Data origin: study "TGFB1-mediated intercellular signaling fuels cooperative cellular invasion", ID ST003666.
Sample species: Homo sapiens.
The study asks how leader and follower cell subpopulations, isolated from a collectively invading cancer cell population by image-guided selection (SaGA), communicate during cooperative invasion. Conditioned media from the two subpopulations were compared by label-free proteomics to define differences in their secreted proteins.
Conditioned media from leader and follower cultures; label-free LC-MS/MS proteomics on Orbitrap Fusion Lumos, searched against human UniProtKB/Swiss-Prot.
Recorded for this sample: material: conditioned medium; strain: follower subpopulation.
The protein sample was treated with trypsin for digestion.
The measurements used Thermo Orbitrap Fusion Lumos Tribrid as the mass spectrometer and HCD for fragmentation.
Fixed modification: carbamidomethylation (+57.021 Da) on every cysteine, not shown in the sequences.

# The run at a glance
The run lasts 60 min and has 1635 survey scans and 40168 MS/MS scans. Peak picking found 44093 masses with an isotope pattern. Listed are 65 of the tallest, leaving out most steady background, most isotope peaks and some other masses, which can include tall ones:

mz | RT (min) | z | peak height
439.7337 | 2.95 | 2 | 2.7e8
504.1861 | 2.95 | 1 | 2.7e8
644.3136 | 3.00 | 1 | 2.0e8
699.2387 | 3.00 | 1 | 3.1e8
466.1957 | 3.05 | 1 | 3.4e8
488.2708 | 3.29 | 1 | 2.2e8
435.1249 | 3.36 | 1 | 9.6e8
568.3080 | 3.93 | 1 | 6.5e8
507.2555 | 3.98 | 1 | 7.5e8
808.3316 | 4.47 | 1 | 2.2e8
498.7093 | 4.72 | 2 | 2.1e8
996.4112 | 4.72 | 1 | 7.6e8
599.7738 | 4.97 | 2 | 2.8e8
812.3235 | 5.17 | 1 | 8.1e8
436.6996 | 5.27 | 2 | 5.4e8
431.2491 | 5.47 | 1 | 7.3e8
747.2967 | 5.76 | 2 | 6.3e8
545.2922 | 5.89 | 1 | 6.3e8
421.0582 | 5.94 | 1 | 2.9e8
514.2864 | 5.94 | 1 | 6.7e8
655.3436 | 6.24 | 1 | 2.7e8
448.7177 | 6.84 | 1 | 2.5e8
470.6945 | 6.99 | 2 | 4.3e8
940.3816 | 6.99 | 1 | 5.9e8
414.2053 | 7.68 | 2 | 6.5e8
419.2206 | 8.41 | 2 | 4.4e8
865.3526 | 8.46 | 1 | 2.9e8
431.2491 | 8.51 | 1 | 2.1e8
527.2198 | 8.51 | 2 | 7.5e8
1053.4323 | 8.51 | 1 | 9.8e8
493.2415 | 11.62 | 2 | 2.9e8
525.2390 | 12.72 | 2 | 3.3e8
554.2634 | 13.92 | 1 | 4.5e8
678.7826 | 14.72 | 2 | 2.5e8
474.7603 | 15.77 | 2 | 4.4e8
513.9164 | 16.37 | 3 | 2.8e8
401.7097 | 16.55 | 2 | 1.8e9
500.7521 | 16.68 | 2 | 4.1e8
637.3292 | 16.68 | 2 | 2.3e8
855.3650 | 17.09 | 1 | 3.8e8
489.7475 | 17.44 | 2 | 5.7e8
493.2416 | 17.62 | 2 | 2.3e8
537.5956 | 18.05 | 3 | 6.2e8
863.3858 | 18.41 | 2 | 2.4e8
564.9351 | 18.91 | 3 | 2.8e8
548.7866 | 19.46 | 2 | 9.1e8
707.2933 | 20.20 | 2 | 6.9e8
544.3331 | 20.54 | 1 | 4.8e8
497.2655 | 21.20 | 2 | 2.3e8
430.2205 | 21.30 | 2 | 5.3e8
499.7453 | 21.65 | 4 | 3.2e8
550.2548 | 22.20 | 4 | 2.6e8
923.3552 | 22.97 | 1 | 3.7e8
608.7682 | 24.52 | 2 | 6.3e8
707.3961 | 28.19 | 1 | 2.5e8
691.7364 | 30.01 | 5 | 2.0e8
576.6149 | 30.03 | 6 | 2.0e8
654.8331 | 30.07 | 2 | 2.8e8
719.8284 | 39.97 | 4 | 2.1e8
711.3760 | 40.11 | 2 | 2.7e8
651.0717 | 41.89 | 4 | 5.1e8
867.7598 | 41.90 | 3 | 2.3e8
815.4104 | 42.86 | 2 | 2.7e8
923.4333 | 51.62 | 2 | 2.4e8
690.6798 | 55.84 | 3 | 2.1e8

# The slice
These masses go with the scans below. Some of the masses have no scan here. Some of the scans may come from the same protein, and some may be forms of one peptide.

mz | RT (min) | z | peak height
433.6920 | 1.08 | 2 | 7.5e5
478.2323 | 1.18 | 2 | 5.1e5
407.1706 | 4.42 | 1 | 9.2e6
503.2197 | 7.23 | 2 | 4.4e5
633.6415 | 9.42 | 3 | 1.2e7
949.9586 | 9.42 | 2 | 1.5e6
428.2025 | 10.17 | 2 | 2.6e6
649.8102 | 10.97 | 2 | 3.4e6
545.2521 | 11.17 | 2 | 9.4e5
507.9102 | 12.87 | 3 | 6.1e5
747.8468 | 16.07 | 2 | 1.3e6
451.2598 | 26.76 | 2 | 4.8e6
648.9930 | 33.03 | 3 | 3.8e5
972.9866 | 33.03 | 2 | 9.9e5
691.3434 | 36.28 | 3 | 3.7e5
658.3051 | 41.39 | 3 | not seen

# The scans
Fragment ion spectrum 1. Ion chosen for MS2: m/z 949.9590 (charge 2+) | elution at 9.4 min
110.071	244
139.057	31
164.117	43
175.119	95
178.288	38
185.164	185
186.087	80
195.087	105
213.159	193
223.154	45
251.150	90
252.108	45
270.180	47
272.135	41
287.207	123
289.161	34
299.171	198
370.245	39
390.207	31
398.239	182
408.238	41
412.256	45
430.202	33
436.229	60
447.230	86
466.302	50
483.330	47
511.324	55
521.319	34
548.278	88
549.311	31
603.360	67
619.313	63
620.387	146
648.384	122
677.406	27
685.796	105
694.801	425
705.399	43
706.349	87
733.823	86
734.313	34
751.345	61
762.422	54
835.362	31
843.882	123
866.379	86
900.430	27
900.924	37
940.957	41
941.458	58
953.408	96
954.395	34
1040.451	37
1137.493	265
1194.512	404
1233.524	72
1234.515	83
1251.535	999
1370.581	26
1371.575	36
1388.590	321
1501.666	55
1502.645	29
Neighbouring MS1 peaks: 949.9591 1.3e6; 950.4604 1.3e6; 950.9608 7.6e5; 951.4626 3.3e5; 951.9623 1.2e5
Rank 1: VLGQLHGGPSSCSATGTNR [99%]
From: Protease 1 (P15636, Achromobacter lyticus), a common contaminant
Fragment ions:
| m/z | ion |
|---|---|
| 175.119 | y1+ |
| 289.161 | y2+ |
| 390.207 | y3+ |
| 447.230 | y4+ |
| 548.278 | y5+ |
| 619.313 | y6+ |
| 706.349 | y7+ |
| 866.379 | y8+ |
| 953.408 | y9+ |
| 1040.451 | y10+ |
| 1137.493 | y11+ |
| 1194.512 | y12+ |
| 1251.535 | y13+ |
| 1388.590 | y14+ |
| 694.801 | y14++ |
| 1501.666 | y15+ |
| 751.345 | y15++ |
| 843.882 | y17++ |
| 900.430 | y18++ |
| 213.159 | b2+ |
| 270.180 | b3+ |
| 398.239 | b4+ |
| 511.324 | b5+ |
| 648.384 | b6+ |
| 705.399 | b7+ |
| 762.422 | b8+ |
| 272.135 | y2-NH3+ |
| 430.202 | y4-NH3+ |
| 1233.524 | y13-H2O+ |
| 1234.515 | y13-NH3+ |
| 1370.581 | y14-H2O+ |
| 1371.575 | y14-NH3+ |
| 685.796 | y14-H2O++ |
| 835.362 | y17-NH3++ |
| 185.164 | a2+ |
| 370.245 | a4+ |
| 483.330 | a5+ |
| 620.387 | a6+ |
| 677.406 | a7+ |
| 940.957 | prec-H2O++ |
| 186.087 | GQ internal |
| 195.087 | HG internal |
| 223.154 | LH-CO internal |
| 251.150 | LH internal |
| 252.108 | HGG internal |
| 299.171 | LGQ internal |
| 412.256 | LGQL internal |
| 436.229 | GQLH internal |
| 110.071 | immonium H |
| 900.924 | y18++ isotope |
| 941.458 | prec-H2O++ isotope |

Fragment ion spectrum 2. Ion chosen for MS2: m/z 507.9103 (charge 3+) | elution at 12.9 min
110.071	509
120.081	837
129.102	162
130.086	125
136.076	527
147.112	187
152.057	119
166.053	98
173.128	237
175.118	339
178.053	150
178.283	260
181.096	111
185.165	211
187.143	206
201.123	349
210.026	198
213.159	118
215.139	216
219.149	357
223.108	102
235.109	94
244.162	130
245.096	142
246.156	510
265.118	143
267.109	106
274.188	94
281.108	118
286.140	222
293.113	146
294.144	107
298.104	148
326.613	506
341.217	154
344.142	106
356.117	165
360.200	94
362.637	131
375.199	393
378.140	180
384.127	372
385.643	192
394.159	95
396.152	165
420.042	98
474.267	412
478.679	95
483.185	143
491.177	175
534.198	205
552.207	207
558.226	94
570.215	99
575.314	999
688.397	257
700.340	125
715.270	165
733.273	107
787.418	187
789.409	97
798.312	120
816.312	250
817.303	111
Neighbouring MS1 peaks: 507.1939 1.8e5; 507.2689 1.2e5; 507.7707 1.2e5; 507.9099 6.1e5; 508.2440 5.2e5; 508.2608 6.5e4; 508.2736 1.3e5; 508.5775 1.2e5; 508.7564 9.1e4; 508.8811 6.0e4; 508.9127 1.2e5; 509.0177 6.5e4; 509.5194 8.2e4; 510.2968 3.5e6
Rank 1: EEHSSYTLTVEAR [99%]
From: Desmoglein-2 (DSG2, Q14126)
Fragment ions:
| m/z | ion |
|---|---|
| 175.118 | y1+ |
| 246.156 | y2+ |
| 375.199 | y3+ |
| 474.267 | y4+ |
| 575.314 | y5+ |
| 688.397 | y6+ |
| 396.152 | b3+ |
| 483.185 | b4+ |
| 570.215 | b5+ |
| 733.273 | b6+ |
| 378.140 | b3-H2O+ |
| 552.207 | b5-H2O+ |
| 715.270 | b6-H2O+ |
| 816.312 | b7-H2O+ |
| 110.071 | immonium H |
| 136.076 | immonium Y |

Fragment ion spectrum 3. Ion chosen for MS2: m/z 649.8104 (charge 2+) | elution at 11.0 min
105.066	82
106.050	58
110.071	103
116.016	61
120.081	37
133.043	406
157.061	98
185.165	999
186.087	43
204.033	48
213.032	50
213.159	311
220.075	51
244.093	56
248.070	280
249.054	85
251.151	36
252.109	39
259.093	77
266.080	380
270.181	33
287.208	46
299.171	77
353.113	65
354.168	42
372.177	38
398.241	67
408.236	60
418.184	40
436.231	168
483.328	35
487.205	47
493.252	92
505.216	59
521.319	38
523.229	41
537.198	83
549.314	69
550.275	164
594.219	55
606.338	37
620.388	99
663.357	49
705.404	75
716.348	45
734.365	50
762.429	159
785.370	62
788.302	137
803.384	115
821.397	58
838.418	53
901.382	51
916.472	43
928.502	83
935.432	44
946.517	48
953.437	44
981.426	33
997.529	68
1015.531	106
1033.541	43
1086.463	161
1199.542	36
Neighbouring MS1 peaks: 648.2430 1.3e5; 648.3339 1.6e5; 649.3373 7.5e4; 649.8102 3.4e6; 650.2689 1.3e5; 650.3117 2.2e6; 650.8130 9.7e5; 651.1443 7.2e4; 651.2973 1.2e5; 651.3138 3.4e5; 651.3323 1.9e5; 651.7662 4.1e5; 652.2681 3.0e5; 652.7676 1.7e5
Compared with scan 1, this peptide measures about 600.30 Da lighter. Shared peaks include that scan's b2+, b3+, b4+, b7+ and b8+. Moved by the same mass: that scan's y7+ to 106.050 (y1+ here), y8+ to 266.080 (y2+ here), y9+ to 353.113 (y3+ here), y11+ to 537.198 (y5+ here), y12+ to 594.219 (y6+ here).
Rank 1: VLGQLHGGPSSCS [99%]
From: Protease 1 (P15636, Achromobacter lyticus), a common contaminant
Fragment ions:
| m/z | ion |
|---|---|
| 106.050 | y1+ |
| 266.080 | y2+ |
| 353.113 | y3+ |
| 537.198 | y5+ |
| 594.219 | y6+ |
| 788.302 | y8+ |
| 901.382 | y9+ |
| 1086.463 | y11+ |
| 1199.542 | y12+ |
| 213.159 | b2+ |
| 270.181 | b3+ |
| 398.241 | b4+ |
| 705.404 | b7+ |
| 762.429 | b8+ |
| 946.517 | b10+ |
| 1033.541 | b11+ |
| 248.070 | y2-H2O+ |
| 928.502 | b10-H2O+ |
| 1015.531 | b11-H2O+ |
| 185.165 | a2+ |
| 186.087 | GQ internal |
| 251.151 | LH internal |
| 252.109 | HGG internal |
| 299.171 | LGQ internal |
| 436.231 | GQLH internal |
| 110.071 | immonium H |
| 133.043 | immonium C(cam) |

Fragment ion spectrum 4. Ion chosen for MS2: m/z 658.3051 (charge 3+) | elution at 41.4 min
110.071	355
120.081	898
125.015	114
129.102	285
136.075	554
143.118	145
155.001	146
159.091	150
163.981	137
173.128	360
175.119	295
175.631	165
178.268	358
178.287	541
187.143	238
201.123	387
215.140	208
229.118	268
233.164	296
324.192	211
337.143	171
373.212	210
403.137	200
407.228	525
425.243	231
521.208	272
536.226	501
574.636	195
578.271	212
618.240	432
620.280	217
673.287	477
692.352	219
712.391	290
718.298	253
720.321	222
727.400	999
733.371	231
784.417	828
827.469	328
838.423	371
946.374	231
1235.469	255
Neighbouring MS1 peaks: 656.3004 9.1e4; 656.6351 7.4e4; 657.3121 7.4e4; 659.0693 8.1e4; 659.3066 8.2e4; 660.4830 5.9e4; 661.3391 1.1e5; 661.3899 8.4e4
Rank 1: [Gln->pyro-Glu]-QVLTLTVCECLHGSGCR [90%]
From: Desmoglein-2 (DSG2, Q14126)
Fragment ions:
| m/z | ion |
|---|---|
| 175.119 | y1+ |
| 536.226 | y5+ |
| 673.287 | y6+ |
| 337.143 | y6++ |
| 1235.469 | y10+ |
| 618.240 | y10++ |
| 718.298 | y12++ |
| 324.192 | b3+ |
| 425.243 | b4+ |
| 407.228 | b4-H2O+ |
| 110.071 | immonium H |

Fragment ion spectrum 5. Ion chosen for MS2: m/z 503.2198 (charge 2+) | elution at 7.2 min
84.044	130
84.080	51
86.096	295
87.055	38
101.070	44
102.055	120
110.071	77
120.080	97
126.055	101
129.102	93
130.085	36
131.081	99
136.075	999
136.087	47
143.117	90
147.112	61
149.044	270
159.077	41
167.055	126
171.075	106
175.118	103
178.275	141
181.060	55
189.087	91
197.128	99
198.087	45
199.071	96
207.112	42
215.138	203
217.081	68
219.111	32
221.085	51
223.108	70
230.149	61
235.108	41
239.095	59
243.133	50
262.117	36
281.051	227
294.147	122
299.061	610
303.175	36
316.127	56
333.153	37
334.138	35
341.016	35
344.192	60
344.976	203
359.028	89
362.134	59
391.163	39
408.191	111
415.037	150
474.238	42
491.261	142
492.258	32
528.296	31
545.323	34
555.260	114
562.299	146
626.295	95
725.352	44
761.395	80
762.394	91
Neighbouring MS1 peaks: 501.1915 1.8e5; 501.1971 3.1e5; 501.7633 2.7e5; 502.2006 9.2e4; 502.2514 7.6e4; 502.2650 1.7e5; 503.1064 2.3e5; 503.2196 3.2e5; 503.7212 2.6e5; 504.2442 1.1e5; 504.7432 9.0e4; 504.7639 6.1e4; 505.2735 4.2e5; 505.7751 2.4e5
Rank 1: ESYAFNM[Oxidation]K [95%]
From: Heat shock cognate 71 kDa protein (HSPA8, P11142) (or a close relative)
Fragment ions:
| m/z | ion |
|---|---|
| 147.112 | y1+ |
| 294.147 | y2+ |
| 408.191 | y3+ |
| 555.260 | y4+ |
| 626.295 | y5+ |
| 217.081 | b2+ |
| 129.102 | y1-H2O+ |
| 130.085 | y1-NH3+ |
| 230.149 | y2-CH4SO+ |
| 344.192 | y3-CH4SO+ |
| 391.163 | y3-NH3+ |
| 491.261 | y4-CH4SO+ |
| 562.299 | y5-CH4SO+ |
| 199.071 | b2-H2O+ |
| 362.134 | b3-H2O+ |
| 102.055 | a1+ |
| 189.087 | a2+ |
| 333.153 | AFN internal |
| 84.044 | immonium E-H2O |
| 84.080 | immonium K-NH3 |
| 87.055 | immonium N |
| 120.080 | immonium F |
| 136.075 | immonium Y |

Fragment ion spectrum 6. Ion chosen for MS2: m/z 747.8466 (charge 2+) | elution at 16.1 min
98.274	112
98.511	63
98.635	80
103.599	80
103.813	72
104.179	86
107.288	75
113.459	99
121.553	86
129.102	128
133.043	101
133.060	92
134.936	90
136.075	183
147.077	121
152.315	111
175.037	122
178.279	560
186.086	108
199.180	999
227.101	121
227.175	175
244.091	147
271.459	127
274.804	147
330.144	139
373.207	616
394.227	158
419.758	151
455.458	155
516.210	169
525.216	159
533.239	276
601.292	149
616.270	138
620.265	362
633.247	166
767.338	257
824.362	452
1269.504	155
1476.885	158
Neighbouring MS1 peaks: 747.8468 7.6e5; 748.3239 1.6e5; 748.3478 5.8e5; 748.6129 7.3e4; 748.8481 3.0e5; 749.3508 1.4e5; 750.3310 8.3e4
Rank 1: LISDNQGFSCPEK [99%]
From: Desmoglein-2 (DSG2, Q14126)
Fragment ions:
| m/z | ion |
|---|---|
| 373.207 | y3+ |
| 533.239 | y4+ |
| 620.265 | y5+ |
| 767.338 | y6+ |
| 824.362 | y7+ |
| 227.175 | b2+ |
| 129.102 | y1-H2O+ |
| 516.210 | y4-NH3+ |
| 525.216 | y9-NH3++ |
| 199.180 | a2+ |
| 186.086 | QG internal |
| 227.101 | PE internal |
| 133.043 | immonium C(cam) |

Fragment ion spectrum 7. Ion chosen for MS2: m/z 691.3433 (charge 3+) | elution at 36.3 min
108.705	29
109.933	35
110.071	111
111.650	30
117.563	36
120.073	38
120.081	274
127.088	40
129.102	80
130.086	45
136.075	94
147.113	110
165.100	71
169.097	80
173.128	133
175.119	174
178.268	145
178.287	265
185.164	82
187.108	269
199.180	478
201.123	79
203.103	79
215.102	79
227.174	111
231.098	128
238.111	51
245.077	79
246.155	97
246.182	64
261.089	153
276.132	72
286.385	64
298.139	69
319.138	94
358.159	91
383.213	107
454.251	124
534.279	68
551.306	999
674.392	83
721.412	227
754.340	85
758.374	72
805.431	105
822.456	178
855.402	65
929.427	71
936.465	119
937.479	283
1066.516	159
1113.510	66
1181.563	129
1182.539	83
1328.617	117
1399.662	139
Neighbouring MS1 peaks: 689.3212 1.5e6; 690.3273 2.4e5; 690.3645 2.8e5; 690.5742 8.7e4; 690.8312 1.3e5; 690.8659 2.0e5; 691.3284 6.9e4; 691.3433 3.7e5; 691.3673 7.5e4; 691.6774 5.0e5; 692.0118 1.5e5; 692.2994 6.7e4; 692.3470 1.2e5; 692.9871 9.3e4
Rank 1: IIGNFQAFDEDTGLPAHAR [99%]
From: Desmoglein-2 (DSG2, Q14126)
Fragment ions:
| m/z | ion |
|---|---|
| 175.119 | y1+ |
| 246.155 | y2+ |
| 383.213 | y3+ |
| 454.251 | y4+ |
| 551.306 | y5+ |
| 721.412 | y7+ |
| 822.456 | y8+ |
| 937.479 | y9+ |
| 1066.516 | y10+ |
| 1181.563 | y11+ |
| 1328.617 | y12+ |
| 1399.662 | y13+ |
| 227.174 | b2+ |
| 534.279 | y5-NH3+ |
| 805.431 | y8-NH3+ |
| 199.180 | a2+ |
| 169.097 | PA internal |
| 245.077 | DE internal |
| 276.132 | FQ internal |
| 319.138 | GNF internal |
| 110.071 | immonium H |
| 120.081 | immonium F |

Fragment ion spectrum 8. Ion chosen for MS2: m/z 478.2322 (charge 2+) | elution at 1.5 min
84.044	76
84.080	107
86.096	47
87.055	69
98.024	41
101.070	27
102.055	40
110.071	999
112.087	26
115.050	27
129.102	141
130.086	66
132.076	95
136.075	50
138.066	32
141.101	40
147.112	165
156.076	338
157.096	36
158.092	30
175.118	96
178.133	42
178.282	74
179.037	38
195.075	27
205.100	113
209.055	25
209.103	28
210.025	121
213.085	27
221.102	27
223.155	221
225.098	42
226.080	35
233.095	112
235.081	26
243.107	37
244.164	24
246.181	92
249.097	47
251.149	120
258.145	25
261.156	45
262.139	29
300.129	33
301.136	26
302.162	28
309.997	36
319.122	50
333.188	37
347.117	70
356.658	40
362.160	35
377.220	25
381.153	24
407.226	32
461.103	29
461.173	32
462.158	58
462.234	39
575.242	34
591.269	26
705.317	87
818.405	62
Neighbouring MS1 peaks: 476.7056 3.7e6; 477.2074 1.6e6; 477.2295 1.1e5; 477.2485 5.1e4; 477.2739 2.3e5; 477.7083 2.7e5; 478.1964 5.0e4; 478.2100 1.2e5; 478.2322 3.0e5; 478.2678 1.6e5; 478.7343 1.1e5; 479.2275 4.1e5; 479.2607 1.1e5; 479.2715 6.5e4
Rank 1: HLNEEGTR [90%]
From: Fibulin-1 (FBLN1, P23142)
Fragment ions:
| m/z | ion |
|---|---|
| 175.118 | y1+ |
| 333.188 | y3+ |
| 462.234 | y4+ |
| 591.269 | y5+ |
| 705.317 | y6+ |
| 818.405 | y7+ |
| 251.149 | b2+ |
| 158.092 | y1-NH3+ |
| 223.155 | a2+ |
| 84.044 | immonium E-H2O |
| 86.096 | immonium L/I |
| 87.055 | immonium N |
| 102.055 | immonium E |
| 110.071 | immonium H |
| 112.087 | immonium R-NH3 |

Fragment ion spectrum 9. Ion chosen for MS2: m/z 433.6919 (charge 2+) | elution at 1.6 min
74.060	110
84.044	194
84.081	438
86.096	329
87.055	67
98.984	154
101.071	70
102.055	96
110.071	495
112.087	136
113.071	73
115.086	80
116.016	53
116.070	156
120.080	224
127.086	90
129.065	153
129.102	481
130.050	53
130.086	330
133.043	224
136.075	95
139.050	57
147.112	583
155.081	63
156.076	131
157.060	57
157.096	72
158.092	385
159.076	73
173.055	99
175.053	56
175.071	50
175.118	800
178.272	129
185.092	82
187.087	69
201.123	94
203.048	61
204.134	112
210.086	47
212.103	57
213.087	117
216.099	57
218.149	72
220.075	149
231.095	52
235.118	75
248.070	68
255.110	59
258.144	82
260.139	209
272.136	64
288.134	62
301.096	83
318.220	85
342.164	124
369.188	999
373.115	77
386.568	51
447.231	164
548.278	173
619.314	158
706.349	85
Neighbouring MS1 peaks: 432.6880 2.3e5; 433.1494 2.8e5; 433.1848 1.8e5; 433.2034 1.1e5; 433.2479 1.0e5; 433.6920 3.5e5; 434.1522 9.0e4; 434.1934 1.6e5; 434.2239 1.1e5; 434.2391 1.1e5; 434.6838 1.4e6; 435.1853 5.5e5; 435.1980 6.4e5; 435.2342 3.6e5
Compared with scan 1, this peptide measures about 1032.53 Da lighter. Shared peaks include scan 1's y1+, y4+, y5+, y6+ and y7+.
Rank 1: CSATGTNR [99%]
From: Protease 1 (P15636, Achromobacter lyticus), a common contaminant
Fragment ions:
| m/z | ion |
|---|---|
| 175.118 | y1+ |
| 447.231 | y4+ |
| 548.278 | y5+ |
| 619.314 | y6+ |
| 706.349 | y7+ |
| 248.070 | b2+ |
| 158.092 | y1-NH3+ |
| 272.136 | y2-NH3+ |
| 301.096 | b3-H2O+ |
| 133.043 | a1+ |
| 220.075 | a2+ |
| 74.060 | immonium T |
| 87.055 | immonium N |
| 112.087 | immonium R-NH3 |

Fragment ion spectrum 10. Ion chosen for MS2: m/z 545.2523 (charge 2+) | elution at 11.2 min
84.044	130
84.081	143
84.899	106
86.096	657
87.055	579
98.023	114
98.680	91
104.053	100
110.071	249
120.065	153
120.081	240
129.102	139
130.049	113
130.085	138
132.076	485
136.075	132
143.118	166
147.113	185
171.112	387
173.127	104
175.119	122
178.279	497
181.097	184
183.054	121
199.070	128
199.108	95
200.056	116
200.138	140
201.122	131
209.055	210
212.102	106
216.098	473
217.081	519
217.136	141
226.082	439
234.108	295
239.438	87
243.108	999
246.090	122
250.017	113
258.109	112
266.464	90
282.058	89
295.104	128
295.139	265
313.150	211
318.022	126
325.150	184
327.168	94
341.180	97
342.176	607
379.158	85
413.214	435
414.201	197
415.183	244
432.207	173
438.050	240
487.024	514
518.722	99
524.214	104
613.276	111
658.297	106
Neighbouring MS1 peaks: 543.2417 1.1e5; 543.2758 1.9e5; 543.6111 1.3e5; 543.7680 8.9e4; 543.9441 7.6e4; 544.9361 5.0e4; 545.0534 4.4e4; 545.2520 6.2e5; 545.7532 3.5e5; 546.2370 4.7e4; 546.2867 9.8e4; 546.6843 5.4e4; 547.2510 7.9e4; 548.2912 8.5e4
Rank 1: NQVAMNPTNT [99%]
From: Heat shock cognate 71 kDa protein (HSPA8, P11142) (or a close relative)
Fragment ions:
| m/z | ion |
|---|---|
| 120.065 | y1+ |
| 234.108 | y2+ |
| 432.207 | y4+ |
| 243.108 | b2+ |
| 342.176 | b3+ |
| 413.214 | b4+ |
| 658.297 | b6+ |
| 216.098 | y2-H2O+ |
| 217.081 | y2-NH3+ |
| 414.201 | y4-H2O+ |
| 415.183 | y4-NH3+ |
| 226.082 | b2-NH3+ |
| 325.150 | b3-NH3+ |
| 87.055 | a1+ |
| 295.139 | NPT-H2O internal |
| 313.150 | NPT internal |
| 84.044 | immonium Q-NH3 |
| 104.053 | immonium M |

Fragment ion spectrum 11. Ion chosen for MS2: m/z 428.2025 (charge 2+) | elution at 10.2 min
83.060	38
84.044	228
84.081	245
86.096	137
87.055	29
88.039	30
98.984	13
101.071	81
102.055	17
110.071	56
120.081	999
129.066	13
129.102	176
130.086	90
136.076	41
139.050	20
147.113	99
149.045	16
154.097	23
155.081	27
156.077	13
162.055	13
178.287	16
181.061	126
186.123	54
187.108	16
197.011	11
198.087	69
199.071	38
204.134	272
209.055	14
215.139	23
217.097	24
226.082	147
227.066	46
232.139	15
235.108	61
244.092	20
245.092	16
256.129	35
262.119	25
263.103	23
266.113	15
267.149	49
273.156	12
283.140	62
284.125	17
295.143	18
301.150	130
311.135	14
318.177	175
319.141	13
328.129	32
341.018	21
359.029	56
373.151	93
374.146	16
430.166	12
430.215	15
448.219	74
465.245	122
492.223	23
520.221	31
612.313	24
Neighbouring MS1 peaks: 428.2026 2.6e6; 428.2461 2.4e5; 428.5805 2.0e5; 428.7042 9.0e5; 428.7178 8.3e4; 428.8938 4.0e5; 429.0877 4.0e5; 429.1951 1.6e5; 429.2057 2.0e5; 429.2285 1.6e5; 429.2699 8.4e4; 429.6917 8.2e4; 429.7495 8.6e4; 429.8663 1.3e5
Rank 1: QDFFNGK [99%]
From: Heat shock cognate 71 kDa protein (HSPA8, P11142) (or a close relative)
Fragment ions:
| m/z | ion |
|---|---|
| 147.113 | y1+ |
| 204.134 | y2+ |
| 318.177 | y3+ |
| 465.245 | y4+ |
| 612.313 | y5+ |
| 244.092 | b2+ |
| 129.102 | y1-H2O+ |
| 130.086 | y1-NH3+ |
| 186.123 | y2-H2O+ |
| 187.108 | y2-NH3+ |
| 301.150 | y3-NH3+ |
| 448.219 | y4-NH3+ |
| 226.082 | b2-H2O+ |
| 227.066 | b2-NH3+ |
| 373.151 | b3-H2O+ |
| 520.221 | b4-H2O+ |
| 101.071 | a1+ |
| 235.108 | DF-CO internal |
| 262.119 | FN internal |
| 263.103 | DF internal |
| 267.149 | FF-CO internal |
| 295.143 | FF internal |
| 319.141 | FNG internal |
| 84.044 | immonium Q-NH3 |
| 84.081 | immonium K-NH3 |
| 87.055 | immonium N |
| 88.039 | immonium D |
| 120.081 | immonium F |

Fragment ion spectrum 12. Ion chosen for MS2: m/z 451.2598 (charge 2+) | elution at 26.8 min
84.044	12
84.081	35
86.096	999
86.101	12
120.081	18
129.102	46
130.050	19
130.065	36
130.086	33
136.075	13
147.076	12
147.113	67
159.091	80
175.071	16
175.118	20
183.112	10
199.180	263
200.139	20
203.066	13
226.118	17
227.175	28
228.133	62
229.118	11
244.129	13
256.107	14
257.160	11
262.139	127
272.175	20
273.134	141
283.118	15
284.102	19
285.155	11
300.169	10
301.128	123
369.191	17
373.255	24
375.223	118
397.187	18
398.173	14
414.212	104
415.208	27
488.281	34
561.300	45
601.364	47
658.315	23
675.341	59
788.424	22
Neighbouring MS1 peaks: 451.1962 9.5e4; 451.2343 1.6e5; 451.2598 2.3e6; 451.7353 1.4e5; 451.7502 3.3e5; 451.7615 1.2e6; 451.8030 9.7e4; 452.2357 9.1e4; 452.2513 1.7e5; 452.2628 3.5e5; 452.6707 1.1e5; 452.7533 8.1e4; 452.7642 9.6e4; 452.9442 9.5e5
Rank 1: IINWLDK [99%]
From: Heat shock cognate 71 kDa protein (HSPA8, P11142)
Fragment ions:
| m/z | ion |
|---|---|
| 147.113 | y1+ |
| 262.139 | y2+ |
| 375.223 | y3+ |
| 561.300 | y4+ |
| 675.341 | y5+ |
| 788.424 | y6+ |
| 227.175 | b2+ |
| 129.102 | y1-H2O+ |
| 130.086 | y1-NH3+ |
| 244.129 | y2-H2O+ |
| 658.315 | y5-NH3+ |
| 199.180 | a2+ |
| 200.139 | IN-CO internal |
| 228.133 | IN internal |
| 229.118 | LD internal |
| 272.175 | WL-CO internal |
| 273.134 | NW-CO internal |
| 300.169 | WL internal |
| 301.128 | NW internal |
| 414.212 | INW internal |
| 84.081 | immonium K-NH3 |
| 86.096 | immonium L/I |
| 159.091 | immonium W |

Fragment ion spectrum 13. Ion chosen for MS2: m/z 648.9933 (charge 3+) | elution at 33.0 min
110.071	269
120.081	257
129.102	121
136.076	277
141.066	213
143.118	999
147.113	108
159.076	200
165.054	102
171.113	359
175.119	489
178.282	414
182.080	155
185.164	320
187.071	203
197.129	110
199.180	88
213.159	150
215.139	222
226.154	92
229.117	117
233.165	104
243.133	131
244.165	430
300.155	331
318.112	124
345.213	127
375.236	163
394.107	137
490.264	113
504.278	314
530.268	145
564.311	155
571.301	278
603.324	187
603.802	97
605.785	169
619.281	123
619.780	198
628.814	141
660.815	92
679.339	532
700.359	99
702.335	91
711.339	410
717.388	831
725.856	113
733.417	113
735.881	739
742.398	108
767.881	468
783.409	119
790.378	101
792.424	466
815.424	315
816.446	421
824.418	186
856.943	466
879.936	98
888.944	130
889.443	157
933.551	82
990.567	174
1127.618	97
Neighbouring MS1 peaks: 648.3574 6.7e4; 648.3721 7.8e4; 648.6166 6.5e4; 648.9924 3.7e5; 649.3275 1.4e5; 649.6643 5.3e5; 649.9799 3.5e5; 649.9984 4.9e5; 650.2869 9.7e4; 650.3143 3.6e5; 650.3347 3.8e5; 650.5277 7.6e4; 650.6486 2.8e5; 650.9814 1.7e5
Rank 1: VLEGMVEENQVNVEVTR [90%]
From: Desmoglein-2 (DSG2, Q14126)
Fragment ions:
| m/z | ion |
|---|---|
| 175.119 | y1+ |
| 375.236 | y3+ |
| 504.278 | y4+ |
| 717.388 | y6+ |
| 816.446 | y7+ |
| 213.159 | b2+ |
| 530.268 | b5+ |
| 700.359 | y6-NH3+ |
| 185.164 | a2+ |
Further peaks fit a co-eluting peptide: GIEILTDM[Oxidation]SRPVELSDR [z=3] - b2+ 171.113, b3+ 300.155, y4+ 490.264, b7+ 742.398, y7+ 815.424

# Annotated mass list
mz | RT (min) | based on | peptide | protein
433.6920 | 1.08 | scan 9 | CSATGTNR | Protease 1 (P15636) of Achromobacter lyticus, a contaminant
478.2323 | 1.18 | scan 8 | HLNEEGTR | FBLN1
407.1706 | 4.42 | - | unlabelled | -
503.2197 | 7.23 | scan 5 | ESYAFNM[Oxidation]K | HSPA8 (or a close relative)
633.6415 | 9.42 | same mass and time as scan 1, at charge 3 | VLGQLHGGPSSCSATGTNR | Protease 1 (P15636) of Achromobacter lyticus, a contaminant
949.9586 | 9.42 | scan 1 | VLGQLHGGPSSCSATGTNR | Protease 1 (P15636) of Achromobacter lyticus, a contaminant
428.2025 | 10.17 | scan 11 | QDFFNGK | HSPA8 (or a close relative)
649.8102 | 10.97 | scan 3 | VLGQLHGGPSSCS | Protease 1 (P15636) of Achromobacter lyticus, a contaminant
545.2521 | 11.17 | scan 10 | NQVAMNPTNT | HSPA8 (or a close relative)
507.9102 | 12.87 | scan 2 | EEHSSYTLTVEAR | DSG2
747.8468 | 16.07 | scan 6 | LISDNQGFSCPEK | DSG2
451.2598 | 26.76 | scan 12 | IINWLDK | HSPA8
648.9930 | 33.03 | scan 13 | VLEGMVEENQVNVEVTR | DSG2
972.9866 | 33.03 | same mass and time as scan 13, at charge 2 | VLEGMVEENQVNVEVTR | DSG2
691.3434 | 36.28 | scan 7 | IIGNFQAFDEDTGLPAHAR | DSG2
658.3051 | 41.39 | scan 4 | [Gln->pyro-Glu]-QVLTLTVCECLHGSGCR | DSG2

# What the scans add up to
- Scans 1, 3 and 9: 3 peptides of Protease 1 (P15636, Achromobacter lyticus), a common contaminant. These scans cover residues 410-428 of its 653 residues.
- Scans 2, 4, 6, 7 and 13: 5 peptides of Desmoglein-2 (DSG2, Q14126). These scans cover residues 230-242, 276-292, 409-427 and 571-600 of its 1118 residues.
- Scans 5, 10, 11 and 12: 4 peptides of Heat shock cognate 71 kDa protein (HSPA8, P11142). These scans cover residues 57-66, 351-357, 543-550 and 577-583 of its 646 residues. 3 of the peptides could also come from a close relative.